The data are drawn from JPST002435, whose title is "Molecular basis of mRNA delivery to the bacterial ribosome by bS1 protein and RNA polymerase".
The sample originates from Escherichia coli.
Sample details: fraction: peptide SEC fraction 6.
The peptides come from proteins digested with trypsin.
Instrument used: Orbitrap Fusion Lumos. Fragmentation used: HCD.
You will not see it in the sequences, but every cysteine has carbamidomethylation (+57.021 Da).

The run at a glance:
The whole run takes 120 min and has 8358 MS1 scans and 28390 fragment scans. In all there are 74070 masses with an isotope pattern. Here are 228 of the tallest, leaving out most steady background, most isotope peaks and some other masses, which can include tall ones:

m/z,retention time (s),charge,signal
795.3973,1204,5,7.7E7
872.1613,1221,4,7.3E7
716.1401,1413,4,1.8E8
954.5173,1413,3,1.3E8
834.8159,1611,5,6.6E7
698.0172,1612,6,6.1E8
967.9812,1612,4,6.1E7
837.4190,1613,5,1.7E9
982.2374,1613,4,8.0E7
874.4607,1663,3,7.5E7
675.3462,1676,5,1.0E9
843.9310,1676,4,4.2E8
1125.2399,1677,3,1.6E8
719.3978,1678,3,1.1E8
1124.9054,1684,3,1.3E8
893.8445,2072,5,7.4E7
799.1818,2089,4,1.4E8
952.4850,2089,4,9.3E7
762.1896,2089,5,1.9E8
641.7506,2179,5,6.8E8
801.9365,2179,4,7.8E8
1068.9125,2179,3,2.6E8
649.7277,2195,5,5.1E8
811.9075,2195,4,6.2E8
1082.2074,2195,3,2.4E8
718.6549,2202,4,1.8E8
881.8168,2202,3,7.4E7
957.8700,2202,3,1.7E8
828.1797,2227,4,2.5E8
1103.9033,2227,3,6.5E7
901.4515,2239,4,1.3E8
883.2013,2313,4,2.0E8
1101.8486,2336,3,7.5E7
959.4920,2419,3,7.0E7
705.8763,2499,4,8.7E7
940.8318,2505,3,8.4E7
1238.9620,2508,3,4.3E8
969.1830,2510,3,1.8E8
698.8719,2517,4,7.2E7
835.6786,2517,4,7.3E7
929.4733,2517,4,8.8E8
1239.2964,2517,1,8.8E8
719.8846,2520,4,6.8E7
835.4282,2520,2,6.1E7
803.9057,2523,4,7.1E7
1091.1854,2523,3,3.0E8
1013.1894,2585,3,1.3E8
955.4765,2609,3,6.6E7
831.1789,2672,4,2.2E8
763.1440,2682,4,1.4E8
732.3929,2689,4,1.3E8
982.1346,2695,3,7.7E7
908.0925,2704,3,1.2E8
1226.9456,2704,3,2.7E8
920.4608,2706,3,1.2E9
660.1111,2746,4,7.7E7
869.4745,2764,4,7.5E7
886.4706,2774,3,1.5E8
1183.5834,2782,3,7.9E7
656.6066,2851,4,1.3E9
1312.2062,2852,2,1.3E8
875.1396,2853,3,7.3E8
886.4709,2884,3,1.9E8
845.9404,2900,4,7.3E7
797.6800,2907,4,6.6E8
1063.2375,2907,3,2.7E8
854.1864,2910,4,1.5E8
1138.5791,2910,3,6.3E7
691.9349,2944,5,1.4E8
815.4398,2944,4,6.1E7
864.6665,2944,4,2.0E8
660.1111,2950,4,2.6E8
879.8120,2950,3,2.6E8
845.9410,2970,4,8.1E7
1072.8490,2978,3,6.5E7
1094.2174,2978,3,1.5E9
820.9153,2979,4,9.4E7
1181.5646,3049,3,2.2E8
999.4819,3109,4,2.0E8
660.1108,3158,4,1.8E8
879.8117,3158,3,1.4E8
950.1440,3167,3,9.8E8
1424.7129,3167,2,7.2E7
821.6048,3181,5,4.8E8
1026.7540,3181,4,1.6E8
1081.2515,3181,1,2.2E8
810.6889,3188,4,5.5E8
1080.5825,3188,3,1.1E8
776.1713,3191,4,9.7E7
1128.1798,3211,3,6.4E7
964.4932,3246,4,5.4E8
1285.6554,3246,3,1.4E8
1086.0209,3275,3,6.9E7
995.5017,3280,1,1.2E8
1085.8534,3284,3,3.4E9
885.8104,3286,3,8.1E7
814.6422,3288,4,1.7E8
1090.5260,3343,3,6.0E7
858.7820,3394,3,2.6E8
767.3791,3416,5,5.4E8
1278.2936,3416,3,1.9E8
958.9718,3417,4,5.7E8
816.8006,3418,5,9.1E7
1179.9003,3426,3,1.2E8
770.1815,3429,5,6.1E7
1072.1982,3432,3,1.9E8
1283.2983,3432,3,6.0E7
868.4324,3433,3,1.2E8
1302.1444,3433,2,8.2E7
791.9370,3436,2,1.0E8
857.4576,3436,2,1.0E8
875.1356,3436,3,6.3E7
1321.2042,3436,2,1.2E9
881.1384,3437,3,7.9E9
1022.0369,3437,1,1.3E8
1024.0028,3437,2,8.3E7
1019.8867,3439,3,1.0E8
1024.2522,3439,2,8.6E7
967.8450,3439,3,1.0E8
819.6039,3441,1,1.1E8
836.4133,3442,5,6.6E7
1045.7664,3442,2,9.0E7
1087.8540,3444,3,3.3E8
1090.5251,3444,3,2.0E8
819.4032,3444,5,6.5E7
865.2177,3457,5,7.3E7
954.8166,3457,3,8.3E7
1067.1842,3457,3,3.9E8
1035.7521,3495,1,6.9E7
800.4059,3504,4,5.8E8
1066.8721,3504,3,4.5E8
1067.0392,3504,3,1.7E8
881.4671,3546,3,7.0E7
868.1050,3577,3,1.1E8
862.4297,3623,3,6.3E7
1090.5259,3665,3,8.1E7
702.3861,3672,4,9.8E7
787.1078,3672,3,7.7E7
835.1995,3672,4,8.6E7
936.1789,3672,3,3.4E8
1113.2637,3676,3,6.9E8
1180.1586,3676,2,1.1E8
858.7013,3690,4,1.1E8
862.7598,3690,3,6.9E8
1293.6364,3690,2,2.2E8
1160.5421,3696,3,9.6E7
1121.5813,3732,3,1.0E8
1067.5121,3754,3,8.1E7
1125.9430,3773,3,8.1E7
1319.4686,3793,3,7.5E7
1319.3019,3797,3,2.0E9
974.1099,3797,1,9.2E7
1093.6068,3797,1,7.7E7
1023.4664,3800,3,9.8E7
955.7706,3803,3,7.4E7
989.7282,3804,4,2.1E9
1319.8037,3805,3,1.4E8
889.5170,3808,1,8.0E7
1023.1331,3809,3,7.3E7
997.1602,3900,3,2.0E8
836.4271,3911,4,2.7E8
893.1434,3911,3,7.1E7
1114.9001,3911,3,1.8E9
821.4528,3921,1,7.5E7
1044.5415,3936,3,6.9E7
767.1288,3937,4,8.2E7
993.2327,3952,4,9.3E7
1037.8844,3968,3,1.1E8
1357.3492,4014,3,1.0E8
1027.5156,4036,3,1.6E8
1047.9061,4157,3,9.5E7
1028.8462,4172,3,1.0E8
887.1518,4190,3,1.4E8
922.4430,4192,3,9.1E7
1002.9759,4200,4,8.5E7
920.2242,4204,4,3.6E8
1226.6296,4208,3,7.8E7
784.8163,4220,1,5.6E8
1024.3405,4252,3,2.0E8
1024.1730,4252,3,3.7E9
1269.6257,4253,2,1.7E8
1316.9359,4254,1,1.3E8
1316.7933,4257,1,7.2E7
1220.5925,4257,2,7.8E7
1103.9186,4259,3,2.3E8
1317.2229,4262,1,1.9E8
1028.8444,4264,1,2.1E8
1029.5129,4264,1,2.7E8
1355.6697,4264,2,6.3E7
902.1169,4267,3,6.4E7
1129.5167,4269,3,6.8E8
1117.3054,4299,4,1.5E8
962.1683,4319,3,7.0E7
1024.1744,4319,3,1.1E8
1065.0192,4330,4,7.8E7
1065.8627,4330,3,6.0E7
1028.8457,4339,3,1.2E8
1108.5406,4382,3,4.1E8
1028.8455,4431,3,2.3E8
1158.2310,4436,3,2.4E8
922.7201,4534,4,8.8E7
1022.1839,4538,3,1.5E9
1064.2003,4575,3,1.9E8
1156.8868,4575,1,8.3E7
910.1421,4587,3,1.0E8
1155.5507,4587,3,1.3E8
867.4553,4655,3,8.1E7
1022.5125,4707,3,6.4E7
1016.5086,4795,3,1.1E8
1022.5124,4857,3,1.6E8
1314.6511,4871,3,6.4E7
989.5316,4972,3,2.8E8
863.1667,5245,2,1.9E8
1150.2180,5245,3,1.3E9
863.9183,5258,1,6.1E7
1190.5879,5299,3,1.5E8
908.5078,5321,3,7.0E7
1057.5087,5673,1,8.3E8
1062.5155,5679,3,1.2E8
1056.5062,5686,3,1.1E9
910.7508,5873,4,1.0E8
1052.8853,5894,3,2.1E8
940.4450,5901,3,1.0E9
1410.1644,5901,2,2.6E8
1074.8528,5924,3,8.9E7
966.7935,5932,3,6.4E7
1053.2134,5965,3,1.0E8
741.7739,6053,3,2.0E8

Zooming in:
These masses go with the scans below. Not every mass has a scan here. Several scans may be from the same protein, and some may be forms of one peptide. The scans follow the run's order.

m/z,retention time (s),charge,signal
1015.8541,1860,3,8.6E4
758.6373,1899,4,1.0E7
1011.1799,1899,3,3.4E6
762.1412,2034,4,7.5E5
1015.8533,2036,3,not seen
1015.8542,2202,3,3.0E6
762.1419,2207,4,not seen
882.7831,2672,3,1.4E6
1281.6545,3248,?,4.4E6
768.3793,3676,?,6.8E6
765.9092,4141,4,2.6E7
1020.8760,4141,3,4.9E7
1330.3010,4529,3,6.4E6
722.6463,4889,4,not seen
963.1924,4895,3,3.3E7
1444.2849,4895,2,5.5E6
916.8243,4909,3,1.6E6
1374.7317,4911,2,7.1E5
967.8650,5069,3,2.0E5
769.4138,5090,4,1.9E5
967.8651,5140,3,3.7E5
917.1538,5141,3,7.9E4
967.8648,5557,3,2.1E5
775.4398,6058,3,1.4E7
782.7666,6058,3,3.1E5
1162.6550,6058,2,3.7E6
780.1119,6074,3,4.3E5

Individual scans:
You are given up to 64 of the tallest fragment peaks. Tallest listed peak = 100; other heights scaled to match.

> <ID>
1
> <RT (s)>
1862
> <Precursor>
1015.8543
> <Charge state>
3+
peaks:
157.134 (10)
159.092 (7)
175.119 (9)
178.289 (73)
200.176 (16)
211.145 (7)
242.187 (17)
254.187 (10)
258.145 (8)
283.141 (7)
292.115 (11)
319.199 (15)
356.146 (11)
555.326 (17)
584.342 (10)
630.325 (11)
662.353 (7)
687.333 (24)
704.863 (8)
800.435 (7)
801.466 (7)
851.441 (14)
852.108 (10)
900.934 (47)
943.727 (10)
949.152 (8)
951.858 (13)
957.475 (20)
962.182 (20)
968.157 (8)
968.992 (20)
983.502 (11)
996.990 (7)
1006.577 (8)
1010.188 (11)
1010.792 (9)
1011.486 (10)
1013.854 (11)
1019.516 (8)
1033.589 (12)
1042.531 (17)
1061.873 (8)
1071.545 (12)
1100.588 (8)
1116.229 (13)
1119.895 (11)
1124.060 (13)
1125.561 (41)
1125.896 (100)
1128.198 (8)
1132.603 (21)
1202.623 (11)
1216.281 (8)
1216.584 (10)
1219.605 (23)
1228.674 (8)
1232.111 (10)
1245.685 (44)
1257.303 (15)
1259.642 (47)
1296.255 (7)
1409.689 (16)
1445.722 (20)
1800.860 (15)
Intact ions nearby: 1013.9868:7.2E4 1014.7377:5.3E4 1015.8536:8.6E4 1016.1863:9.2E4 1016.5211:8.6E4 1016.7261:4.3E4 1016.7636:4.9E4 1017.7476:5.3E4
Fragment matches: no ion series assigned
Best candidate: unidentified

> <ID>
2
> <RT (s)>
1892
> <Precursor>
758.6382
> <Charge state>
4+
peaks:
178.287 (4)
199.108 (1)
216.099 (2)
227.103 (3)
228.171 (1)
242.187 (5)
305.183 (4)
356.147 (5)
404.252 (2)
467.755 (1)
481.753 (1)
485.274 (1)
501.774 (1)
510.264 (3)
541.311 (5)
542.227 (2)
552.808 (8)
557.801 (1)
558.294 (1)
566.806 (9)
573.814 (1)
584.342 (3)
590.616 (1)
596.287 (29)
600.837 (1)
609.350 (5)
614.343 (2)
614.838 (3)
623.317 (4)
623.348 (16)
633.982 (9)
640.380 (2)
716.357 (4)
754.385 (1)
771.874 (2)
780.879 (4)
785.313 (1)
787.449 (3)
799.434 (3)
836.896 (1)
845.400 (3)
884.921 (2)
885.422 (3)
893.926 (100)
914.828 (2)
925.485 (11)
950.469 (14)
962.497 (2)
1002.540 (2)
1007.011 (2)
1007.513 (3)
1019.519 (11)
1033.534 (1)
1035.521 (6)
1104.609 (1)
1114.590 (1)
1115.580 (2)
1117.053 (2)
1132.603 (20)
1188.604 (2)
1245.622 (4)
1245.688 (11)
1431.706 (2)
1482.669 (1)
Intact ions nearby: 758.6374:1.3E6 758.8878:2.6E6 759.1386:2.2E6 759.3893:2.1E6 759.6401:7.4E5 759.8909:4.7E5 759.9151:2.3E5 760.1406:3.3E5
Fragment matches: 305.18 -> y3 +SAK, 404.25 -> y4 +V, 541.31 -> y5 +H, 640.38 -> y6 +V, 787.45 -> y7 +F, 1002.54 -> y9 +SQ, 501.77 -> y9²⁺, 1188.60 -> y11 +GE, 1245.62 -> y12 +G, 623.32 -> y12²⁺, 1431.71 -> y13 +W, 716.36 -> y13²⁺, 780.88 -> y14²⁺ +E, 845.40 -> y15²⁺ +E, 893.93 -> y16²⁺ +P, 596.29 -> y16³⁺, 950.47 -> y17²⁺ +L, 633.98 -> y17³⁺, 1007.01 -> y18²⁺ +I, 1035.52 -> y19²⁺ +G, 1117.05 -> y20²⁺ +Y, 228.17 -> b2 +VK, 584.34 -> b5 +NEL, 799.43 -> b7 +SQ, 962.50 -> b8 +Y, 481.75 -> b8²⁺, 1019.52 -> b9 +G, 510.26 -> b9²⁺, 1132.60 -> b10 +I, 566.81 -> b10²⁺, 1245.69 -> b11 +L, 623.35 -> b11²⁺, 771.87 -> y14-H2O²⁺, 884.92 -> y16-H2O²⁺, 885.42 -> y16-NH3²⁺, 1114.59 -> b10-H2O, 1115.58 -> b10-NH3, 557.80 -> b10-H2O²⁺, 558.29 -> b10-NH3²⁺, 614.34 -> b11-H2O²⁺, 614.84 -> b11-NH3²⁺, 1104.61 -> a10, 754.39 -> prec-NH3⁴⁺, 199.11 -> internal PE-CO, 216.10 -> internal SQ, 227.10 -> internal PE, 356.15 -> internal PEE, 485.27 -> internal KNEL, 542.23 -> internal PEEW, 1007.51 -> y18²⁺ M+1
Best candidate: VKNELSQYGILPEEWGGESQFVHVSAK, 99%

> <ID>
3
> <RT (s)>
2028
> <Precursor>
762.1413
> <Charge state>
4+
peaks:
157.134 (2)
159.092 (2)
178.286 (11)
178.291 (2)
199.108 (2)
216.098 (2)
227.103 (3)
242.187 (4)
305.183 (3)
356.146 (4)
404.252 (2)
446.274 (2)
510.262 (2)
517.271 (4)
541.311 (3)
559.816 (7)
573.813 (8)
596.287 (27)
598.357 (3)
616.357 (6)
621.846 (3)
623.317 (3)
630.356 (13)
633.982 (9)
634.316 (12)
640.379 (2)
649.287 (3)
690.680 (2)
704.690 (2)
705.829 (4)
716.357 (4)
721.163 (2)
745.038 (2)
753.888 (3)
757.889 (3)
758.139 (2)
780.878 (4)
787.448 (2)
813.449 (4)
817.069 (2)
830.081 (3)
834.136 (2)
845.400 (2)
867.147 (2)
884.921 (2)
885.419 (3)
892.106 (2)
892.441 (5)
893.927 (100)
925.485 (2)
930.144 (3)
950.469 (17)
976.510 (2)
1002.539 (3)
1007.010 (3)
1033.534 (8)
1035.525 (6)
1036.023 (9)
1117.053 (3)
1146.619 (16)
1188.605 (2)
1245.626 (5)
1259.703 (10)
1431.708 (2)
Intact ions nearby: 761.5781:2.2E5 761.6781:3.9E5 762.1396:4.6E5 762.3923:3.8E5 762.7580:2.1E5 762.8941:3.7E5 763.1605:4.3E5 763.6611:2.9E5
Against scan 2, this peptide measures about 14.01 Da heavier. Recurring here: that scan's y15²⁺, y16²⁺, y16³⁺, y17²⁺, y17³⁺, y18²⁺, y19²⁺ and y20²⁺. Shifted by that mass: scan 2's b2 to 242.19, b5 to 598.36, b7 to 813.45, b8 to 976.51, b9 to 1033.53.
Fragment matches: 305.18 -> y3 +SAK, 404.25 -> y4 +V, 541.31 -> y5 +H, 640.38 -> y6 +V, 787.45 -> y7 +F, 1002.54 -> y9 +SQ, 1188.61 -> y11 +GE, 1245.63 -> y12 +G, 623.32 -> y12²⁺, 1431.71 -> y13 +W, 716.36 -> y13²⁺, 780.88 -> y14²⁺ +E, 845.40 -> y15²⁺ +E, 893.93 -> y16²⁺ +P, 596.29 -> y16³⁺, 950.47 -> y17²⁺ +L, 633.98 -> y17³⁺, 1007.01 -> y18²⁺ +I, 1035.53 -> y19²⁺ +G, 690.68 -> y19³⁺, 1117.05 -> y20²⁺ +Y, 745.04 -> y20³⁺, 242.19 -> b2 +VK(+14.02), 598.36 -> b5 +NEL, 813.45 -> b7 +SQ, 976.51 -> b8 +Y, 1033.53 -> b9 +G, 517.27 -> b9²⁺, 1146.62 -> b10 +I, 573.81 -> b10²⁺, 1259.70 -> b11 +L, 630.36 -> b11²⁺, 884.92 -> y16-H2O²⁺, 885.42 -> y16-NH3²⁺, 621.85 -> b11-NH3²⁺, 757.89 -> prec-NH3⁴⁺, 199.11 -> internal PE-CO, 216.10 -> internal SQ, 227.10 -> internal PE, 356.15 -> internal PEE, 159.09 -> imm W, 634.32 -> y17³⁺ M+1, 758.14 -> prec-NH3⁴⁺ M+1, 1036.02 -> y19²⁺ M+1
Best candidate: VK(+14.02)NELSQYGILPEEWGGESQFVHVSAK, 65%; alternatively VKNE(+14.02)LSQYGILPEEWGGESQFVHVSAK, 25%
Localization is not certain.

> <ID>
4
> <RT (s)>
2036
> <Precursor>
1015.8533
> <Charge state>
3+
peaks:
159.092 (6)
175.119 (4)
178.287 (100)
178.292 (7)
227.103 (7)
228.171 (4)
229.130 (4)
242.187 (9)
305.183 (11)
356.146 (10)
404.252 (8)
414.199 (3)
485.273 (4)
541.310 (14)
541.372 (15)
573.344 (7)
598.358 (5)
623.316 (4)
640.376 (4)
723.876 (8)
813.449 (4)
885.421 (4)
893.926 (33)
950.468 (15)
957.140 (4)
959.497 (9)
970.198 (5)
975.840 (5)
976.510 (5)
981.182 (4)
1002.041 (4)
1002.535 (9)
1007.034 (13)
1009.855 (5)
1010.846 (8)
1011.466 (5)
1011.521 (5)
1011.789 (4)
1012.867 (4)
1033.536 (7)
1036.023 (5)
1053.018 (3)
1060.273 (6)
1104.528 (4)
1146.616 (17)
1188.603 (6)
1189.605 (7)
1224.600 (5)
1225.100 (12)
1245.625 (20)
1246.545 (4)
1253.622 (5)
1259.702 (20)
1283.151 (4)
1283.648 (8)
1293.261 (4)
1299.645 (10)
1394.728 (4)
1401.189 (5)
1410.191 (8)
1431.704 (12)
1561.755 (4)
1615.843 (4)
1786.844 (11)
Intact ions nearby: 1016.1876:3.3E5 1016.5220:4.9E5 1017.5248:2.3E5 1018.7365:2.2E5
Relative to scan 2, the neutral mass is about 14.01 Da heavier. Shared peaks include that scan's y6, y9, y11, y12, y12²⁺, y13, y16²⁺ and y17²⁺. Moved by the same mass: scan 2's b5 to 598.36, b7 to 813.45, b8 to 976.51, b9 to 1033.54, b10 to 1146.62.
Fragment matches: 305.18 -> y3 +SAK, 404.25 -> y4 +V, 541.31 -> y5 +H, 640.38 -> y6 +V, 1002.54 -> y9 +SQF, 1188.60 -> y11 +GE, 1245.63 -> y12 +G, 623.32 -> y12²⁺, 1431.70 -> y13 +W, 1786.84 -> y16 +PEE, 893.93 -> y16²⁺, 950.47 -> y17²⁺ +L, 1224.60 -> y22²⁺, 228.17 -> b2 +VK, 485.27 -> b4 +NE(+14.02), 598.36 -> b5 +L, 813.45 -> b7 +SQ, 976.51 -> b8 +Y, 1033.54 -> b9 +G, 1146.62 -> b10 +I, 1259.70 -> b11 +L, 1401.19 -> y25-NH3²⁺, 1009.86 -> prec-H2O³⁺, 227.10 -> internal PE, 356.15 -> internal PEE, 159.09 -> imm W, 1189.61 -> y11 M+1, 1225.10 -> y22²⁺ M+1
Best candidate: VKNE(+14.02)LSQYGILPEEWGGESQFVHVSAK, 70%; alternatively VK(+14.02)NELSQYGILPEEWGGESQFVHVSAK, 20%
Localization is not certain.

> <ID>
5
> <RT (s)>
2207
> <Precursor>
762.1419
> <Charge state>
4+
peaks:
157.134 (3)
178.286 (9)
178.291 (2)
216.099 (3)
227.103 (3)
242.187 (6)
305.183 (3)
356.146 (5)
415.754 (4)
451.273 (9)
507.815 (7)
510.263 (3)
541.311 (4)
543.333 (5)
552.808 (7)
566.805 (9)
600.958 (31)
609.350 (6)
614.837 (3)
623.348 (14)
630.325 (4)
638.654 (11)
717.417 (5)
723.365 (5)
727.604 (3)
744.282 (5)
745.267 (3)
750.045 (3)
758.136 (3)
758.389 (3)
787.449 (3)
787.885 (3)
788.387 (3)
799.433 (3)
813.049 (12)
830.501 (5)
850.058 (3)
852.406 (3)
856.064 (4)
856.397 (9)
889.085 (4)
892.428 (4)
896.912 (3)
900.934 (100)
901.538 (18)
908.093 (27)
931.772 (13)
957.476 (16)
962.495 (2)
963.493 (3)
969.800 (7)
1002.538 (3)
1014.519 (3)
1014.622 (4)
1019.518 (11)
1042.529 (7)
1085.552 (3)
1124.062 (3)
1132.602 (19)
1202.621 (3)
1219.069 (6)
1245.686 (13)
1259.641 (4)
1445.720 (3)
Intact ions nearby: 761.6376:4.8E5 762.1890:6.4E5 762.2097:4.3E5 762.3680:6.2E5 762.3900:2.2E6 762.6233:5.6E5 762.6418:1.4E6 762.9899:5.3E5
Compared with scan 2, the neutral mass is about 14.01 Da heavier. Recurring here: that scan's b10, b10²⁺, b11, b11²⁺, y3, y5, y7 and y9. Shifted by that mass, divided by the ion's charge: that scan's y11 to 1202.62, y12 to 1259.64, y12²⁺ to 630.33, y13 to 1445.72, y13²⁺ to 723.37.
Fragment matches: 305.18 -> y3 +SAK, 541.31 -> y5 +HV, 787.45 -> y7 +FV, 1002.54 -> y9 +SQ, 1202.62 -> y11 +GE(+14.02), 1259.64 -> y12 +G, 630.33 -> y12²⁺, 1445.72 -> y13 +W, 723.37 -> y13²⁺, 787.89 -> y14²⁺ +E, 852.41 -> y15²⁺ +E, 900.93 -> y16²⁺ +P, 600.96 -> y16³⁺, 957.48 -> y17²⁺ +L, 638.65 -> y17³⁺, 1042.53 -> y19²⁺ +GI, 1124.06 -> y20²⁺ +Y, 799.43 -> b7, 962.50 -> b8 +Y, 1019.52 -> b9 +G, 510.26 -> b9²⁺, 1132.60 -> b10 +I, 566.81 -> b10²⁺, 1245.69 -> b11 +L, 623.35 -> b11²⁺, 892.43 -> y16-NH3²⁺, 614.84 -> b11-NH3²⁺, 216.10 -> internal SQ, 227.10 -> internal PE, 356.15 -> internal PEE, 788.39 -> y14²⁺ M+1, 963.49 -> b8 M+1
Best candidate: VKNELSQYGILPEEWGGE(+14.02)SQFVHVSAK, 85%

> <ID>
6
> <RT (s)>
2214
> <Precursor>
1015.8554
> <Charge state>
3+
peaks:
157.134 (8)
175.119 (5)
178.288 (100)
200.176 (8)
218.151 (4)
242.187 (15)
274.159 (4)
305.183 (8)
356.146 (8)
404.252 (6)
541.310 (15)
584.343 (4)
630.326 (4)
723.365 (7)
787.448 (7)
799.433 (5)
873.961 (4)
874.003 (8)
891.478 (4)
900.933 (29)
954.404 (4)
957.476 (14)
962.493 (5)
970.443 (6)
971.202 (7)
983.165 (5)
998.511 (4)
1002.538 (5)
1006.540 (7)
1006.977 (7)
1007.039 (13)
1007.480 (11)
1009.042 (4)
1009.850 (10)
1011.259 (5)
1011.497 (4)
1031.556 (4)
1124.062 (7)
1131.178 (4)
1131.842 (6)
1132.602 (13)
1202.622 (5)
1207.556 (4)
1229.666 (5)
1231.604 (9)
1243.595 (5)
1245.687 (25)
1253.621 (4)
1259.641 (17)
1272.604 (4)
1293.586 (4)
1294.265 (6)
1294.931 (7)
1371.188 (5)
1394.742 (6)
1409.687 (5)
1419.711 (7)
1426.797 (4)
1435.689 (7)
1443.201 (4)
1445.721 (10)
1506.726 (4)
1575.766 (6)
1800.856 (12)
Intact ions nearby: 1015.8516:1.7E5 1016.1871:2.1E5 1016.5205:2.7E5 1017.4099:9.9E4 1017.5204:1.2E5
The same neutral mass as scan 5, at another charge and at about the same time. Recurring here: scan 5's y11, y12, y12²⁺, y13, y13²⁺, y16²⁺, y17²⁺ and y20²⁺.
Fragment matches: 218.15 -> y2 +AK, 305.18 -> y3 +S, 404.25 -> y4 +V, 541.31 -> y5 +H, 787.45 -> y7 +FV, 1002.54 -> y9 +SQ, 1202.62 -> y11 +GE(+14.02), 1259.64 -> y12 +G, 630.33 -> y12²⁺, 1445.72 -> y13 +W, 723.37 -> y13²⁺, 1800.86 -> y16 +PEE, 900.93 -> y16²⁺, 957.48 -> y17²⁺ +L, 1124.06 -> y20²⁺ +YGI, 1231.60 -> y22²⁺ +SQ, 1409.69 -> y25²⁺ +NEL, 584.34 -> b5, 799.43 -> b7 +SQ, 962.49 -> b8 +Y, 1132.60 -> b10 +GI, 1245.69 -> b11 +L, 1371.19 -> b24²⁺, 200.18 -> a2, 1009.85 -> prec-H2O³⁺, 356.15 -> internal PEE
Best candidate: VKNELSQYGILPEEWGGE(+14.02)SQFVHVSAK, 85%

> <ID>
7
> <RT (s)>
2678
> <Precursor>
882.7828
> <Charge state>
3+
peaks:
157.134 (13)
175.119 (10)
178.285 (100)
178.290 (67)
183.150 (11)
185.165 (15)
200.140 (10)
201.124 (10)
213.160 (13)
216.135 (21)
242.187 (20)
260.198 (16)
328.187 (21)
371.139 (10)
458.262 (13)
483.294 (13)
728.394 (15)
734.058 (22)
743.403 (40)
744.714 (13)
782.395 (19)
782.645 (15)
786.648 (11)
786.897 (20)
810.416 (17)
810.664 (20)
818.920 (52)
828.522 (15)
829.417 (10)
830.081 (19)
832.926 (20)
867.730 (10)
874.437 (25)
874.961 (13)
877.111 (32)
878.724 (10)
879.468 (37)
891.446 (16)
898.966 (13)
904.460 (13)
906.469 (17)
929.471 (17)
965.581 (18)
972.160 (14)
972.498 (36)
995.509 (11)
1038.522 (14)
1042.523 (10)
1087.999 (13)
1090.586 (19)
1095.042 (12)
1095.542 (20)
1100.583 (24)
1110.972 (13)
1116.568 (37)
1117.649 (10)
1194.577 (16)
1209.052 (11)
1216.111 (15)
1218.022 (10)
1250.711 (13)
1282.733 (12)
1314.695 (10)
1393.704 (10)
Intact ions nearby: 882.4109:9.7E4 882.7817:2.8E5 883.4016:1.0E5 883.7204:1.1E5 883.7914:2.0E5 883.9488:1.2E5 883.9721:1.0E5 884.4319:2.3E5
Fragment matches: 260.20 -> y2 +LK, 828.52 -> y7, 965.58 -> y8 +H, 483.29 -> y8²⁺, 1250.71 -> y11 +GEV, 898.97 -> y16²⁺, 972.50 -> y17²⁺ +F, 1095.04 -> y19²⁺ +NM, 1216.11 -> y21²⁺ +LE, 216.14 -> b2 +SK, 458.26 -> b4 +LE, 1088.00 -> b19²⁺, 242.19 -> y2-H2O, 877.11 -> prec-NH3³⁺, 1095.54 -> y19²⁺ M+1
Best candidate: SKLENMFANMTEGEVHE(+14.02)VNIVLK, 40%

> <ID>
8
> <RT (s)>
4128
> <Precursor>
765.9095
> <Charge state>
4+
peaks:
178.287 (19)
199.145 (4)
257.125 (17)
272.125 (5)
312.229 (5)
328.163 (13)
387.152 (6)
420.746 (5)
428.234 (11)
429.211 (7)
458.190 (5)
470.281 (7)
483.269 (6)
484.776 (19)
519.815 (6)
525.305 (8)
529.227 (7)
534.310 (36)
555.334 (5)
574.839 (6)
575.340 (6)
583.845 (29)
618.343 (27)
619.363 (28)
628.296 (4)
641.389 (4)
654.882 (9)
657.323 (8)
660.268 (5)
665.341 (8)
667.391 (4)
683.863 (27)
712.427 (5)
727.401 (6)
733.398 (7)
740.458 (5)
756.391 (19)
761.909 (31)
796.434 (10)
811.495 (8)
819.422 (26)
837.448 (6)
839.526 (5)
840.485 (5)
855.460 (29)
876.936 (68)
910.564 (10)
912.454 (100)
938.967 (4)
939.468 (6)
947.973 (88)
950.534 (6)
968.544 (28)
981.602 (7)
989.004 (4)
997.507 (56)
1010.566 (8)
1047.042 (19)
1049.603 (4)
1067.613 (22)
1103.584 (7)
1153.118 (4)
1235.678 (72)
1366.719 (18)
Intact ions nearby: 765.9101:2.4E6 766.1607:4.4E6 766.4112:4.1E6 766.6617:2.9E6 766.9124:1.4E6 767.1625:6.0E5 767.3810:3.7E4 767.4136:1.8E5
Fragment matches: 483.27 -> y4, 667.39 -> y6 +AI, 796.43 -> y7 +E, 1010.57 -> y9 +TI, 1235.68 -> y11 +PQ, 618.34 -> y11²⁺, 1366.72 -> y12 +M, 683.86 -> y12²⁺, 733.40 -> y13²⁺ +V, 761.91 -> y14²⁺ +G, 819.42 -> y15²⁺ +D, 876.94 -> y16²⁺ +D, 912.45 -> y17²⁺ +A, 947.97 -> y18²⁺ +A, 997.51 -> y19²⁺ +V, 665.34 -> y19³⁺, 1047.04 -> y20²⁺ +V, 1103.58 -> y21²⁺ +L, 1153.12 -> y22²⁺ +V, 257.13 -> b3 +GAQ, 328.16 -> b4 +A, 429.21 -> b5 +T, 657.32 -> b7 +DI, 756.39 -> b8 +V, 855.46 -> b9 +V, 968.54 -> b10 +L, 1067.61 -> b11 +V, 938.97 -> y18-H2O²⁺, 939.47 -> y18-NH3²⁺, 837.45 -> b9-H2O, 950.53 -> b10-H2O, 1049.60 -> b11-H2O, 199.15 -> internal VV, 272.13 -> internal DGV, 312.23 -> internal IVV, 387.15 -> internal DDGV
Best candidate: GAQATDIVVLVVAADDGVMPQTIEAIQHAK, 99%

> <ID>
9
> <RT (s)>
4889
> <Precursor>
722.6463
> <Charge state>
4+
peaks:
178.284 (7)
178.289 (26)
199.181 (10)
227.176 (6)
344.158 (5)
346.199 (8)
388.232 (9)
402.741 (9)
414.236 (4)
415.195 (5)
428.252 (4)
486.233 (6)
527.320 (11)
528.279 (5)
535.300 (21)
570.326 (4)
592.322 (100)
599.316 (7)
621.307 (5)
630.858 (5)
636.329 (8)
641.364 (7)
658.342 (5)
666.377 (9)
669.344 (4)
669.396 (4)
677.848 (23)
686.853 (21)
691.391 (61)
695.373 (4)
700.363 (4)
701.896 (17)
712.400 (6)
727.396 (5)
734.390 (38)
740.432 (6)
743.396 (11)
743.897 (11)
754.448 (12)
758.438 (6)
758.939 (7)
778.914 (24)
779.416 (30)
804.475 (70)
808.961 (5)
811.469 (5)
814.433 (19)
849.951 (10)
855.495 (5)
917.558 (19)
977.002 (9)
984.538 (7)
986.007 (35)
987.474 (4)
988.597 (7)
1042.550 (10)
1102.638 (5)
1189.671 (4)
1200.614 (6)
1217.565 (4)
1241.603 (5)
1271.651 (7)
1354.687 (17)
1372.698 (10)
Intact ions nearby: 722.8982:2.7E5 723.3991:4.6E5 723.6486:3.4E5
Fragment matches: 388.23 -> y3 +NVR, 535.30 -> y4 +F, 592.32 -> y5 +G, 691.39 -> y6 +V, 346.20 -> y6²⁺, 804.48 -> y7 +L, 402.74 -> y7²⁺, 917.56 -> y8 +I, 988.60 -> y9 +A, 1102.64 -> y10 +N, 1189.67 -> y11 +S, 630.86 -> y12²⁺ +A, 666.38 -> y13²⁺ +A, 701.90 -> y14²⁺ +A, 758.44 -> y15²⁺ +L, 808.96 -> y16²⁺ +T, 227.18 -> b2 +II, 428.25 -> b5 +GSG, 527.32 -> b6 +V, 641.36 -> b8 +GG, 754.45 -> b9 +I, 855.50 -> b10 +T, 984.54 -> b11 +E, 1200.61 -> b13 +TD, 1271.65 -> b14 +A, 1372.70 -> b15 +T, 1354.69 -> b15-H2O, 199.18 -> a2, 344.16 -> internal AASN, 758.94 -> y15²⁺ M+1
Best candidate: IIGSGVGGITETDATLAAASNAILVGFNVR, 99%

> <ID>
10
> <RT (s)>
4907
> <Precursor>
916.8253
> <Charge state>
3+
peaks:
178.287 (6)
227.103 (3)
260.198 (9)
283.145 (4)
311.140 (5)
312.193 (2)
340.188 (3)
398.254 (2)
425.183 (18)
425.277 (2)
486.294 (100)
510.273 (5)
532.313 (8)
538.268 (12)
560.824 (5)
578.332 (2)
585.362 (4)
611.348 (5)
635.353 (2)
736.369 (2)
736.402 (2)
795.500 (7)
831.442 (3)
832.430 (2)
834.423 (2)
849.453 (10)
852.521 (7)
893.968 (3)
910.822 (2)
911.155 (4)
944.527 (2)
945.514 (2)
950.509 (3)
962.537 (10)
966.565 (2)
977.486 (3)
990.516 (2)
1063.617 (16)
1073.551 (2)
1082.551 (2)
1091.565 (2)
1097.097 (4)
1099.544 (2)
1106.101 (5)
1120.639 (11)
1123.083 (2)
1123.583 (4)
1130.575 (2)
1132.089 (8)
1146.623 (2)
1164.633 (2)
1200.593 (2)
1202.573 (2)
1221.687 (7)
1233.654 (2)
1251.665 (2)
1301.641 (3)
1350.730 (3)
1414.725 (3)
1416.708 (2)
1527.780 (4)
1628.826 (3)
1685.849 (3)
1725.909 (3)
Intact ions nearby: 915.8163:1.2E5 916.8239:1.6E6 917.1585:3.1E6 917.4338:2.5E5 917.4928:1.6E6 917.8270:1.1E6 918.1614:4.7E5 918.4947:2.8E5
Fragment matches: 260.20 -> y2 +LK, 486.29 -> y4 +PE, 585.36 -> y5 +V, 795.50 -> y7 +PL, 398.25 -> y7²⁺, 852.52 -> y8 +G, 966.57 -> y9 +N, 1063.62 -> y10 +P, 532.31 -> y10²⁺, 1120.64 -> y11 +G, 560.82 -> y11²⁺, 1221.69 -> y12 +T, 611.35 -> y12²⁺, 1350.73 -> y13 +E, 893.97 -> y17²⁺, 950.51 -> y18²⁺ +L, 1106.10 -> y21²⁺ +PTI, 311.14 -> b2 +YF, 425.18 -> b3 +N, 538.27 -> b4 +L, 736.37 -> b6 +PT, 849.45 -> b7 +I, 962.54 -> b8 +L, 1164.63 -> b10 +TT, 1251.67 -> b11 +S, 1527.78 -> b13 +FE, 1628.83 -> b14 +T, 1685.85 -> b15 +G, 1097.10 -> y21-H2O²⁺, 831.44 -> b7-H2O, 832.43 -> b7-NH3, 944.53 -> b8-H2O, 945.51 -> b8-NH3, 1146.62 -> b10-H2O, 1233.65 -> b11-H2O, 283.15 -> a2, 510.27 -> a4, 910.82 -> prec-H2O³⁺, 911.16 -> prec-NH3³⁺, 227.10 -> internal PE, 312.19 -> internal LPT, 340.19 -> internal PEL, 425.28 -> internal LPTI, 578.33 -> internal PNGPLV
Best candidate: YFNLPTILTTSFETGPNGPLVPELK, 99%

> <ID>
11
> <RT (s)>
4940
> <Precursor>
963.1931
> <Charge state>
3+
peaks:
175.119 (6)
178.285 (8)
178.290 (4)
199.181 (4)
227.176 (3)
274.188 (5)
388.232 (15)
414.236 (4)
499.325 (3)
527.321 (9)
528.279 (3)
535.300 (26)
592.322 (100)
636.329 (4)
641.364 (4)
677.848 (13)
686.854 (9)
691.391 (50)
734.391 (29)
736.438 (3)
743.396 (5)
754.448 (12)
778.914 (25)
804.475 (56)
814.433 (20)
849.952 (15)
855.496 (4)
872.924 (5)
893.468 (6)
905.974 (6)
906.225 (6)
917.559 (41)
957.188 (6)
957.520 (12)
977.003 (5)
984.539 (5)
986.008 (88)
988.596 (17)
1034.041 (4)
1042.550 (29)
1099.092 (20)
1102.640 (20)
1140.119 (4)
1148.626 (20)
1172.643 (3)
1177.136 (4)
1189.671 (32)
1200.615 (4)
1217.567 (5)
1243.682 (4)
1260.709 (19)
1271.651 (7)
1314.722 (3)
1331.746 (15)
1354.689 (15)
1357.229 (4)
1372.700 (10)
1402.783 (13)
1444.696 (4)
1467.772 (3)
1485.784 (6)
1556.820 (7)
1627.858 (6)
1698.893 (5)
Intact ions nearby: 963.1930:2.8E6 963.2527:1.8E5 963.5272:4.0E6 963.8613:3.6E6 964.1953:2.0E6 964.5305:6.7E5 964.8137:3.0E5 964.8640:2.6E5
Same neutral mass as scan 9, in a different charge state. Shared peaks include that scan's y4, y5, y6, y7, y8, y9, y10 and y11.
Fragment matches: 175.12 -> y1 +R, 274.19 -> y2 +V, 388.23 -> y3 +N, 535.30 -> y4 +F, 592.32 -> y5 +G, 691.39 -> y6 +V, 804.48 -> y7 +L, 917.56 -> y8 +I, 988.60 -> y9 +A, 1102.64 -> y10 +N, 1189.67 -> y11 +S, 1260.71 -> y12 +A, 1331.75 -> y13 +A, 1402.78 -> y14 +A, 227.18 -> b2 +II, 527.32 -> b6, 641.36 -> b8 +GG, 754.45 -> b9 +I, 855.50 -> b10 +T, 984.54 -> b11 +E, 1200.62 -> b13 +TD, 1271.65 -> b14 +A, 1372.70 -> b15 +T, 1485.78 -> b16 +L, 1556.82 -> b17 +A, 1627.86 -> b18 +A, 1698.89 -> b19 +A, 1172.64 -> y11-NH3, 1243.68 -> y12-NH3, 1314.72 -> y13-NH3, 736.44 -> b9-H2O, 1354.69 -> b15-H2O, 1467.77 -> b16-H2O, 199.18 -> a2, 499.33 -> a6, 957.19 -> prec-H2O³⁺, 957.52 -> prec-NH3³⁺
Best candidate: IIGSGVGGITETDATLAAASNAILVGFNVR, 99%

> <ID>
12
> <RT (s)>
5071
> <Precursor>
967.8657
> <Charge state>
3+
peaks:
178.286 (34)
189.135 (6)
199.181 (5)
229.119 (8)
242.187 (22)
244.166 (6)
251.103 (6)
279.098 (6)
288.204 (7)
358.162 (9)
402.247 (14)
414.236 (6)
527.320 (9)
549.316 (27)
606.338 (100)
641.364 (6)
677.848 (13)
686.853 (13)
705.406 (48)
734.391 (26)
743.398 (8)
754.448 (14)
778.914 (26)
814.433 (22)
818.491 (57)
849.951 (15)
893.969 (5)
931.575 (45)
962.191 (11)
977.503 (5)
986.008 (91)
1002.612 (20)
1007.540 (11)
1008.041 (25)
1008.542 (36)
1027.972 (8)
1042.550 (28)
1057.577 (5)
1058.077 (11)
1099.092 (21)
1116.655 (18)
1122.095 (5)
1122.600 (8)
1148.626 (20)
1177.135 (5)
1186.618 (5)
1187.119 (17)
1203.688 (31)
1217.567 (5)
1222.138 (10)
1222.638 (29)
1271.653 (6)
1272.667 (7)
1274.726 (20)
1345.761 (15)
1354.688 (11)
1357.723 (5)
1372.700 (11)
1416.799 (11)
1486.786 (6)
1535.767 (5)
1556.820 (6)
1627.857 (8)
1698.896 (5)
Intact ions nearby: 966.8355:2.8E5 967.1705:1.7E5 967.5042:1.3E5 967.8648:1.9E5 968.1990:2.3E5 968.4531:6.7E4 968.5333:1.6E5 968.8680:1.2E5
Against scan 11, this peptide measures about 14.02 Da heavier. Shared peaks include that scan's b6, b8, b9, b14, b15, b17, b18 and b19. Moved by the same mass: scan 11's y1 to 189.14, y2 to 288.20, y3 to 402.25, y4 to 549.32, y5 to 606.34.
Fragment matches: 189.14 -> y1 +R(+14.02), 288.20 -> y2 +V, 402.25 -> y3 +N, 549.32 -> y4 +F, 606.34 -> y5 +G, 705.41 -> y6 +V, 818.49 -> y7 +L, 931.58 -> y8 +I, 1002.61 -> y9 +A, 1116.66 -> y10 +N, 1203.69 -> y11 +S, 1274.73 -> y12 +A, 1345.76 -> y13 +A, 1416.80 -> y14 +A, 527.32 -> b6, 641.36 -> b8 +GG, 754.45 -> b9 +I, 1271.65 -> b14, 1372.70 -> b15 +T, 1556.82 -> b17 +LA, 1627.86 -> b18 +A, 1698.90 -> b19 +A, 1122.60 -> y22-NH3²⁺, 1354.69 -> b15-H2O, 199.18 -> a2, 962.19 -> prec-NH3³⁺
Best candidate: IIGSGVGGITETDATLAAASNAILVGFNVR(+14.02), 90%

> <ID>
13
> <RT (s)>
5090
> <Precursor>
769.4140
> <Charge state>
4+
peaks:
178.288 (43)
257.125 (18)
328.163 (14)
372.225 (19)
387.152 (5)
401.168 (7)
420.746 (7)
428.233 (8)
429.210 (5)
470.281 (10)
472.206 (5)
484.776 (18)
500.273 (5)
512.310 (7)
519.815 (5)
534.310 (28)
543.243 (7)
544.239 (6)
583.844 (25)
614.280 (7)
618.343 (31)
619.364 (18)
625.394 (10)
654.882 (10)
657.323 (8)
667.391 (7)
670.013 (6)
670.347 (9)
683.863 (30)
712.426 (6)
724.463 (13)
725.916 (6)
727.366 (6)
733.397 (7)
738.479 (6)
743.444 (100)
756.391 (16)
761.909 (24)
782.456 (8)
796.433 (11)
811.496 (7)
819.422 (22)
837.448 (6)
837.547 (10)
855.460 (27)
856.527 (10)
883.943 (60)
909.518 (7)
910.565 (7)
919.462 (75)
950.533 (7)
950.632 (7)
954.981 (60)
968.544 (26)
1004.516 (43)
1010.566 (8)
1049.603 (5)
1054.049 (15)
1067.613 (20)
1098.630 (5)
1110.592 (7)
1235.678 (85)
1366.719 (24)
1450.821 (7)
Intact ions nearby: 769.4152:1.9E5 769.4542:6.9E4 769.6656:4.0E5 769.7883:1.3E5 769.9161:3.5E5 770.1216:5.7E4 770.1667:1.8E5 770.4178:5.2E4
Fragment matches: no ion series assigned
Best candidate: no confident match

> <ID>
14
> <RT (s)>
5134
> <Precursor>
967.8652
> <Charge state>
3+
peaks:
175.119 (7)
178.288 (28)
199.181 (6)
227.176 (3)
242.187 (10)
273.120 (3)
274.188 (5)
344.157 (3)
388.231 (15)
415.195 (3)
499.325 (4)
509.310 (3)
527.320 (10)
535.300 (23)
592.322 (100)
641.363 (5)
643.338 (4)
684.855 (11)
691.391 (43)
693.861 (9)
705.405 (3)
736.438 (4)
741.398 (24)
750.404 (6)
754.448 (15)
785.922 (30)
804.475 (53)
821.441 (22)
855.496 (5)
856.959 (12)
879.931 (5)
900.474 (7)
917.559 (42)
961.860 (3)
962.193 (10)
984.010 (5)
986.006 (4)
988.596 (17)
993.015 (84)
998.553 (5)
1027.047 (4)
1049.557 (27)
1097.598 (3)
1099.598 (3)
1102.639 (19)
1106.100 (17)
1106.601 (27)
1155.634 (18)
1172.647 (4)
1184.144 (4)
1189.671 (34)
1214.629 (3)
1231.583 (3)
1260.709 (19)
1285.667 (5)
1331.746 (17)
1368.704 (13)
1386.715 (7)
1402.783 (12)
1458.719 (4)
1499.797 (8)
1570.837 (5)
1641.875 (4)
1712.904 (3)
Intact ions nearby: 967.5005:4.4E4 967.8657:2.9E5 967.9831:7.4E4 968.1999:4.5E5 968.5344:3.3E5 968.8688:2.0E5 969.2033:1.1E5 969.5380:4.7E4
Same precursor as scan 12. A modification may sit on another residue here, which would move the fragments between the two sites. Recurring here: that scan's b6, b8 and b9.
Fragment matches: 175.12 -> y1 +R, 274.19 -> y2 +V, 388.23 -> y3 +N, 535.30 -> y4 +F, 592.32 -> y5 +G, 691.39 -> y6 +V, 804.48 -> y7 +L, 917.56 -> y8 +I, 988.60 -> y9 +A, 1102.64 -> y10 +N, 1189.67 -> y11 +S, 1260.71 -> y12 +A, 1331.75 -> y13 +A, 1402.78 -> y14 +A, 227.18 -> b2 +II, 527.32 -> b6, 641.36 -> b8 +GG, 754.45 -> b9 +I, 855.50 -> b10 +T, 998.55 -> b11 +E(+14.02), 1099.60 -> b12 +T, 1214.63 -> b13 +D, 1285.67 -> b14 +A, 1386.72 -> b15 +T, 1499.80 -> b16 +L, 1570.84 -> b17 +A, 1641.88 -> b18 +A, 1712.90 -> b19 +A, 1172.65 -> y11-NH3, 509.31 -> b6-H2O, 736.44 -> b9-H2O, 1368.70 -> b15-H2O, 199.18 -> a2, 499.33 -> a6, 961.86 -> prec-H2O³⁺, 962.19 -> prec-NH3³⁺, 273.12 -> internal ASN, 344.16 -> internal AASN
Best candidate: IIGSGVGGITE(+14.02)TDATLAAASNAILVGFNVR, 90%

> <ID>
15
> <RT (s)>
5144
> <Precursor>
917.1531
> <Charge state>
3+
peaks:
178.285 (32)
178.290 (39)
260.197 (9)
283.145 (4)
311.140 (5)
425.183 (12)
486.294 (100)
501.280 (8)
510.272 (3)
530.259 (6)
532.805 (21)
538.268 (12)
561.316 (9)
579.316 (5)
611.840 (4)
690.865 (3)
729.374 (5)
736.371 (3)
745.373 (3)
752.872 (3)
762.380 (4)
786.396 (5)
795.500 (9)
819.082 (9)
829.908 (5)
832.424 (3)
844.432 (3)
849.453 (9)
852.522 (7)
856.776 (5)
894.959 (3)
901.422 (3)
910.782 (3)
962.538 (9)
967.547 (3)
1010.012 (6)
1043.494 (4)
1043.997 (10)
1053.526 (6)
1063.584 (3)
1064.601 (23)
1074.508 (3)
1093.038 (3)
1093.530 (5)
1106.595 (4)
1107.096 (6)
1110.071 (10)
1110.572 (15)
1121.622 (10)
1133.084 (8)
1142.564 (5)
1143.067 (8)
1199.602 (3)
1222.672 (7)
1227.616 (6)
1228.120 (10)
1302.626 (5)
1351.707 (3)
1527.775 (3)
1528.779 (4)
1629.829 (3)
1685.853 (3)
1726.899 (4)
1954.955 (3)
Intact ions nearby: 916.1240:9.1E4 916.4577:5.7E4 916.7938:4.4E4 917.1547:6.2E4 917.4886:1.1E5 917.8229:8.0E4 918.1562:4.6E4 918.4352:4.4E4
Compared with scan 10, this peptide measures about 0.98 Da heavier. Recurring here: scan 10's b7, b8, b13, b15, y2, y4, y7 and y8. Moved by the same mass, divided by the ion's charge: scan 10's y9 to 967.55, y10 to 1064.60, y10²⁺ to 532.81, y11 to 1121.62, y11²⁺ to 561.32.
Fragment matches: 260.20 -> y2 +LK, 486.29 -> y4 +PE, 795.50 -> y7 +PLV, 852.52 -> y8 +G, 967.55 -> y9 +N(+0.98), 1064.60 -> y10 +P, 532.81 -> y10²⁺, 1121.62 -> y11 +G, 561.32 -> y11²⁺, 1222.67 -> y12 +T, 611.84 -> y12²⁺, 1351.71 -> y13 +E, 1106.60 -> y21²⁺, 311.14 -> b2 +YF, 425.18 -> b3 +N, 538.27 -> b4 +L, 736.37 -> b6 +PT, 849.45 -> b7 +I, 962.54 -> b8 +L, 1063.58 -> b9 +T, 1527.78 -> b13, 1685.85 -> b15 +TG, 1954.96 -> b18 +PN(+0.98)G, 832.42 -> b7-NH3, 283.15 -> a2, 510.27 -> a4, 579.32 -> internal PN(+0.98)GPLV, 1107.10 -> y21²⁺ M+1, 1528.78 -> b13 M+1
Best candidate: YFNLPTILTTSFETGPN(+0.98)GPLVPELK, 99%

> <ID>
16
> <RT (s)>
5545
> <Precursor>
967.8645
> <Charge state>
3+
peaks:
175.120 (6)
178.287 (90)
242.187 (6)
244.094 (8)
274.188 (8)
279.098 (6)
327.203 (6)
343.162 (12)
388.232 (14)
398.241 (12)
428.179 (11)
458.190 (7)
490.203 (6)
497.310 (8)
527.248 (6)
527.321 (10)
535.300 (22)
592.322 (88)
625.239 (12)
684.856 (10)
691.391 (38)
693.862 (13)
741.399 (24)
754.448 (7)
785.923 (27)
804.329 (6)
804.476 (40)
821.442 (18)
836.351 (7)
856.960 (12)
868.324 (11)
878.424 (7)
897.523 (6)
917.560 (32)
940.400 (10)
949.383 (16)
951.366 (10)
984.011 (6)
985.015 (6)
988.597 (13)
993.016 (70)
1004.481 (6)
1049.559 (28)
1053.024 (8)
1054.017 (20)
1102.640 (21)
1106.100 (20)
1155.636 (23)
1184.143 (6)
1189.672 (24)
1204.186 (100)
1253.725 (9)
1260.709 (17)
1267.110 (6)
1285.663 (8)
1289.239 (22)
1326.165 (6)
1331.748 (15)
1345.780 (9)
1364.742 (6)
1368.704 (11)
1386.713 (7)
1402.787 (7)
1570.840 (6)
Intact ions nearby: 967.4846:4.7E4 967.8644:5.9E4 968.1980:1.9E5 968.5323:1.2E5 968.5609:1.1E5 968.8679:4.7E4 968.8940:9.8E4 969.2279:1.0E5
Same precursor as scan 14, but 7 min later. Recurring here: that scan's y7, y8, y9, y10, y11, y12, y13 and y14.
Fragment matches: 175.12 -> y1 +R, 274.19 -> y2 +V, 388.23 -> y3 +N, 535.30 -> y4 +F, 592.32 -> y5 +G, 691.39 -> y6 +V, 804.48 -> y7 +L, 917.56 -> y8 +I, 988.60 -> y9 +A, 1102.64 -> y10 +N, 1189.67 -> y11 +S, 1260.71 -> y12 +A, 1331.75 -> y13 +A, 1402.79 -> y14 +A, 527.32 -> b6, 754.45 -> b9 +GGI, 1285.66 -> b14, 1386.71 -> b15 +T, 1570.84 -> b17 +LA, 1368.70 -> b15-H2O, 327.20 -> internal VGGI
Best candidate: IIGSGVGGITE(+14.02)TDATLAAASNAILVGFNVR, 60%; alternatively IIGSGVGGITETD(+14.02)ATLAAASNAILVGFNVR, 25%
Localization is not certain.

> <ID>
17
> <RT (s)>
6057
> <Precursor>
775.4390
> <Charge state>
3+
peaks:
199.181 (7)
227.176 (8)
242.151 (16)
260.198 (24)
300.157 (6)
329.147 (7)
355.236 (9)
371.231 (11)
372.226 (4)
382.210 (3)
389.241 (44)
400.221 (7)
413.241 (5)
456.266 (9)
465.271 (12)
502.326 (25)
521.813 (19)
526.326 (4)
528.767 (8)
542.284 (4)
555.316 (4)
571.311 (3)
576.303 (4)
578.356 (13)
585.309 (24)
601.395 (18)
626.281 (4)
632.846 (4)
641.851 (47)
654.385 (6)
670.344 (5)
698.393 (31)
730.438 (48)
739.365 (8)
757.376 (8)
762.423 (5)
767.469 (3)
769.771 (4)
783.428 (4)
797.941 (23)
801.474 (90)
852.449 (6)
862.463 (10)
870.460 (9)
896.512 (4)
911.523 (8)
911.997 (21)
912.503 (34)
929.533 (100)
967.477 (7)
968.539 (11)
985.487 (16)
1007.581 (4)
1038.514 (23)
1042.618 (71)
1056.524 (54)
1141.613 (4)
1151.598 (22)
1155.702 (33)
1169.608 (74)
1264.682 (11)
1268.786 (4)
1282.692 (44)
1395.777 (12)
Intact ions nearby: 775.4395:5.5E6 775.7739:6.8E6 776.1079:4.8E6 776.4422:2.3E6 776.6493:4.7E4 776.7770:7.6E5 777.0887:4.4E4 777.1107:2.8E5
Fragment matches: 260.20 -> y2 +LK, 389.24 -> y3 +E, 502.33 -> y4 +L, 601.40 -> y5 +V, 730.44 -> y6 +E, 801.47 -> y7 +A, 929.53 -> y8 +Q, 465.27 -> y8²⁺, 1042.62 -> y9 +L, 521.81 -> y9²⁺, 1155.70 -> y10 +L, 578.36 -> y10²⁺, 1268.79 -> y11 +I, 400.22 -> b5, 757.38 -> b8 +DEL, 870.46 -> b9 +L, 985.49 -> b10 +D, 1056.52 -> b11 +A, 1169.61 -> b12 +I, 1282.69 -> b13 +L, 1395.78 -> b14 +L, 371.23 -> y3-H2O, 911.52 -> y8-H2O, 912.50 -> y8-NH3, 456.27 -> y8-H2O²⁺, 382.21 -> b5-H2O, 626.28 -> b7-H2O, 739.37 -> b8-H2O, 852.45 -> b9-H2O, 967.48 -> b10-H2O, 1038.51 -> b11-H2O, 1151.60 -> b12-H2O, 1264.68 -> b13-H2O, 372.23 -> a5, 1141.61 -> a12, 769.77 -> prec-NH3³⁺, 199.18 -> internal LL-CO, 227.18 -> internal LL, 242.15 -> internal LQ, 300.16 -> internal LDA, 329.15 -> internal QAE, 355.24 -> internal LLQ, 413.24 -> internal LLDA
Best candidate: AGTGIDELLDAILLQAEVLELK, 99%

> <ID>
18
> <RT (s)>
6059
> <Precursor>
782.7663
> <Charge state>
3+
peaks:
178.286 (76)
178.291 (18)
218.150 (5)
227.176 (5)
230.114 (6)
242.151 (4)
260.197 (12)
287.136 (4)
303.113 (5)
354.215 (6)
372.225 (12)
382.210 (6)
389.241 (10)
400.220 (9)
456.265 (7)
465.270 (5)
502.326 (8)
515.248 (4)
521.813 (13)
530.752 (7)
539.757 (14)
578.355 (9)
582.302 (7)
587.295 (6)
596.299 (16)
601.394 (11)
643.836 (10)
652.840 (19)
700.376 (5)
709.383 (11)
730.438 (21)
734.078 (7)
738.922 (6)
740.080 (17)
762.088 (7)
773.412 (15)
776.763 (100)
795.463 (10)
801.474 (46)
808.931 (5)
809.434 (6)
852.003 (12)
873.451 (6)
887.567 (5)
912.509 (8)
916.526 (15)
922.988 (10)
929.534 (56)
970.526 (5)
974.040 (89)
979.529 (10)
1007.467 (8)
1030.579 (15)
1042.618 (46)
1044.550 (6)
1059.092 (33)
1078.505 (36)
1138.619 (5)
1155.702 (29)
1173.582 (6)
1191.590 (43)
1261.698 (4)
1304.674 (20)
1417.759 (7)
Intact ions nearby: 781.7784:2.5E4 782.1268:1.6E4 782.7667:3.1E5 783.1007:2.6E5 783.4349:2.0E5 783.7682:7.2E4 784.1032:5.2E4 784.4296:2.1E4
Compared with scan 17, the neutral mass is about 21.98 Da heavier. The peaks in common include scan 17's y6, y7, y8, y8²⁺, y9, y9²⁺, y10 and y10²⁺. Shifted by that mass: scan 17's b10 to 1007.47, b11 to 1078.51, b12 to 1191.59, b13 to 1304.67, b14 to 1417.76.
Fragment matches: 260.20 -> y2 +LK, 389.24 -> y3 +E, 502.33 -> y4 +L, 601.39 -> y5 +V, 730.44 -> y6 +E, 801.47 -> y7 +A, 929.53 -> y8 +Q, 465.27 -> y8²⁺, 1042.62 -> y9 +L, 521.81 -> y9²⁺, 1155.70 -> y10 +L, 578.36 -> y10²⁺, 738.92 -> y13²⁺ +D(+21.98)AI, 795.46 -> y14²⁺ +L, 852.00 -> y15²⁺ +L, 916.53 -> y16²⁺ +E, 974.04 -> y17²⁺ +D, 1030.58 -> y18²⁺ +I, 1059.09 -> y19²⁺ +G, 740.08 -> y20³⁺ +T, 230.11 -> b3 +AGT, 287.14 -> b4 +G, 400.22 -> b5 +I, 515.25 -> b6 +D, 1007.47 -> b10, 1078.51 -> b11 +A, 1191.59 -> b12 +I, 1304.67 -> b13 +L, 1417.76 -> b14 +L, 912.51 -> y8-NH3, 456.27 -> y8-H2O²⁺, 382.21 -> b5-H2O, 1173.58 -> b12-H2O, 372.23 -> a5, 776.76 -> prec-H2O³⁺, 227.18 -> internal LL, 242.15 -> internal LQ
Best candidate: AGTGIDELLDAILLQAEVLELK plus a sodium ion in place of a proton (+21.982 Da), site not determined, 90%

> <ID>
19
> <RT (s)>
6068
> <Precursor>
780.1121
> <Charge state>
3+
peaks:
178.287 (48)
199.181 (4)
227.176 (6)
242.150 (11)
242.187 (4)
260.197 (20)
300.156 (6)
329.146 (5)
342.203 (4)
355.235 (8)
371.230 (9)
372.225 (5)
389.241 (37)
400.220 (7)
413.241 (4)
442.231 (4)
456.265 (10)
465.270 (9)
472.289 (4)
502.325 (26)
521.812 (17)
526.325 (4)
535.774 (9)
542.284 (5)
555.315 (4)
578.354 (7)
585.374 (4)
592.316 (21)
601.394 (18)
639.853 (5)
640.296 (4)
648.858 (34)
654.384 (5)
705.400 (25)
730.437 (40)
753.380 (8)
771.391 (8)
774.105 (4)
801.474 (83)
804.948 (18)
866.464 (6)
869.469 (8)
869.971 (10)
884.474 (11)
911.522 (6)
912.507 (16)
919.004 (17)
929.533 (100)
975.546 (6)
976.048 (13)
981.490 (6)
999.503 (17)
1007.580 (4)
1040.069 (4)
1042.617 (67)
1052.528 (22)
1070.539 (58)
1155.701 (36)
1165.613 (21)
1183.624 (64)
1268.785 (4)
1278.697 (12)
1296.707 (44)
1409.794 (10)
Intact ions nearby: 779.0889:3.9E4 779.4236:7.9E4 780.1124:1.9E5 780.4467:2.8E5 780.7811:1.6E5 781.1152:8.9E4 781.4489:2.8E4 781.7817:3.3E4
Compared with scan 17, this peptide measures about 14.02 Da heavier. The peaks in common include scan 17's y7, y8, y8²⁺, y9, y9²⁺, y10, y10²⁺ and y11. Moved by the same mass: that scan's b8 to 771.39, b9 to 884.47, b10 to 999.50, b11 to 1070.54, b12 to 1183.62.
Fragment matches: 260.20 -> y2 +LK, 389.24 -> y3 +E, 502.33 -> y4 +L, 601.39 -> y5 +V, 730.44 -> y6 +E, 801.47 -> y7 +A, 929.53 -> y8 +Q, 465.27 -> y8²⁺, 1042.62 -> y9 +L, 521.81 -> y9²⁺, 1155.70 -> y10 +L, 578.35 -> y10²⁺, 1268.79 -> y11 +I, 400.22 -> b5, 771.39 -> b8 +DE(+14.02)L, 884.47 -> b9 +L, 999.50 -> b10 +D, 1070.54 -> b11 +A, 1183.62 -> b12 +I, 1296.71 -> b13 +L, 1409.79 -> b14 +L, 242.19 -> y2-H2O, 371.23 -> y3-H2O, 911.52 -> y8-H2O, 912.51 -> y8-NH3, 456.27 -> y8-H2O²⁺, 640.30 -> b7-H2O, 753.38 -> b8-H2O, 866.46 -> b9-H2O, 981.49 -> b10-H2O, 1052.53 -> b11-H2O, 1165.61 -> b12-H2O, 1278.70 -> b13-H2O, 372.23 -> a5, 774.11 -> prec-H2O³⁺, 199.18 -> internal LL-CO, 227.18 -> internal LL, 242.15 -> internal LQ, 300.16 -> internal LDA, 329.15 -> internal QAE, 342.20 -> internal LLD, 355.24 -> internal LLQ, 413.24 -> internal LLDA, 442.23 -> internal LQAE
Best candidate: AGTGIDE(+14.02)LLDAILLQAEVLELK, 60%; alternatively AGTGID(+14.02)ELLDAILLQAEVLELK, 30%
Localization is not certain.

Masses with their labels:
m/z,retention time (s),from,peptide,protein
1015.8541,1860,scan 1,unlabelled,-
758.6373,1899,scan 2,VKNELSQYGILPEEWGGESQFVHVSAK,infB
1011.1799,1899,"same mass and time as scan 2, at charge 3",VKNELSQYGILPEEWGGESQFVHVSAK,infB
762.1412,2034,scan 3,VK(+14.02)NELSQYGILPEEWGGESQFVHVSAK (site uncertain),infB
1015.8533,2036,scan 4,VKNE(+14.02)LSQYGILPEEWGGESQFVHVSAK (site uncertain),infB
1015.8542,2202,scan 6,VKNELSQYGILPEEWGGE(+14.02)SQFVHVSAK,infB
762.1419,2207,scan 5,VKNELSQYGILPEEWGGE(+14.02)SQFVHVSAK,infB
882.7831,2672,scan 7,SKLENMFANMTEGEVHE(+14.02)VNIVLK (only a guess),"infB, if the peptide is right"
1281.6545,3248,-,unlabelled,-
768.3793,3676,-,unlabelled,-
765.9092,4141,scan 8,GAQATDIVVLVVAADDGVMPQTIEAIQHAK,infB
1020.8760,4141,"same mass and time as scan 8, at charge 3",GAQATDIVVLVVAADDGVMPQTIEAIQHAK,infB
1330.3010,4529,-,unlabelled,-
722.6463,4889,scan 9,IIGSGVGGITETDATLAAASNAILVGFNVR,infB
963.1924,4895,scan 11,IIGSGVGGITETDATLAAASNAILVGFNVR,infB
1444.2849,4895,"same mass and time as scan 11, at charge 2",IIGSGVGGITETDATLAAASNAILVGFNVR,infB
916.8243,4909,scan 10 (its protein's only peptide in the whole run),YFNLPTILTTSFETGPNGPLVPELK,ycaC (rests on one peptide)
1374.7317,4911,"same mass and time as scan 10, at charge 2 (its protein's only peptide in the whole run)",YFNLPTILTTSFETGPNGPLVPELK,ycaC (rests on one peptide)
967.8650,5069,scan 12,IIGSGVGGITETDATLAAASNAILVGFNVR(+14.02),infB
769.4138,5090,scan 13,unlabelled,-
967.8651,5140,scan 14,IIGSGVGGITE(+14.02)TDATLAAASNAILVGFNVR,infB
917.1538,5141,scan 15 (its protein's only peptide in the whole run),YFNLPTILTTSFETGPN(+0.98)GPLVPELK,ycaC (rests on one peptide)
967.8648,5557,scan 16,IIGSGVGGITE(+14.02)TDATLAAASNAILVGFNVR (site uncertain),infB
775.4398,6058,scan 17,AGTGIDELLDAILLQAEVLELK,infB
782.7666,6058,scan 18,AGTGIDELLDAILLQAEVLELK + a sodium ion in place of a proton (+21.982 Da) (site open),infB
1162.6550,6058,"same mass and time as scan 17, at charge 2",AGTGIDELLDAILLQAEVLELK,infB
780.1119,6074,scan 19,AGTGIDE(+14.02)LLDAILLQAEVLELK (site uncertain),infB

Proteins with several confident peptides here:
- Scans 2, 3, 4, 5, 6, 8, 9, 11, 12, 14, 16, 17, 18 and 19: 4 peptides of Translation initiation factor IF-2 (infB, P0A706). These scans cover residues 458-487, 510-558 and 720-749 of its 890 residues. Scan 7 may belong here too.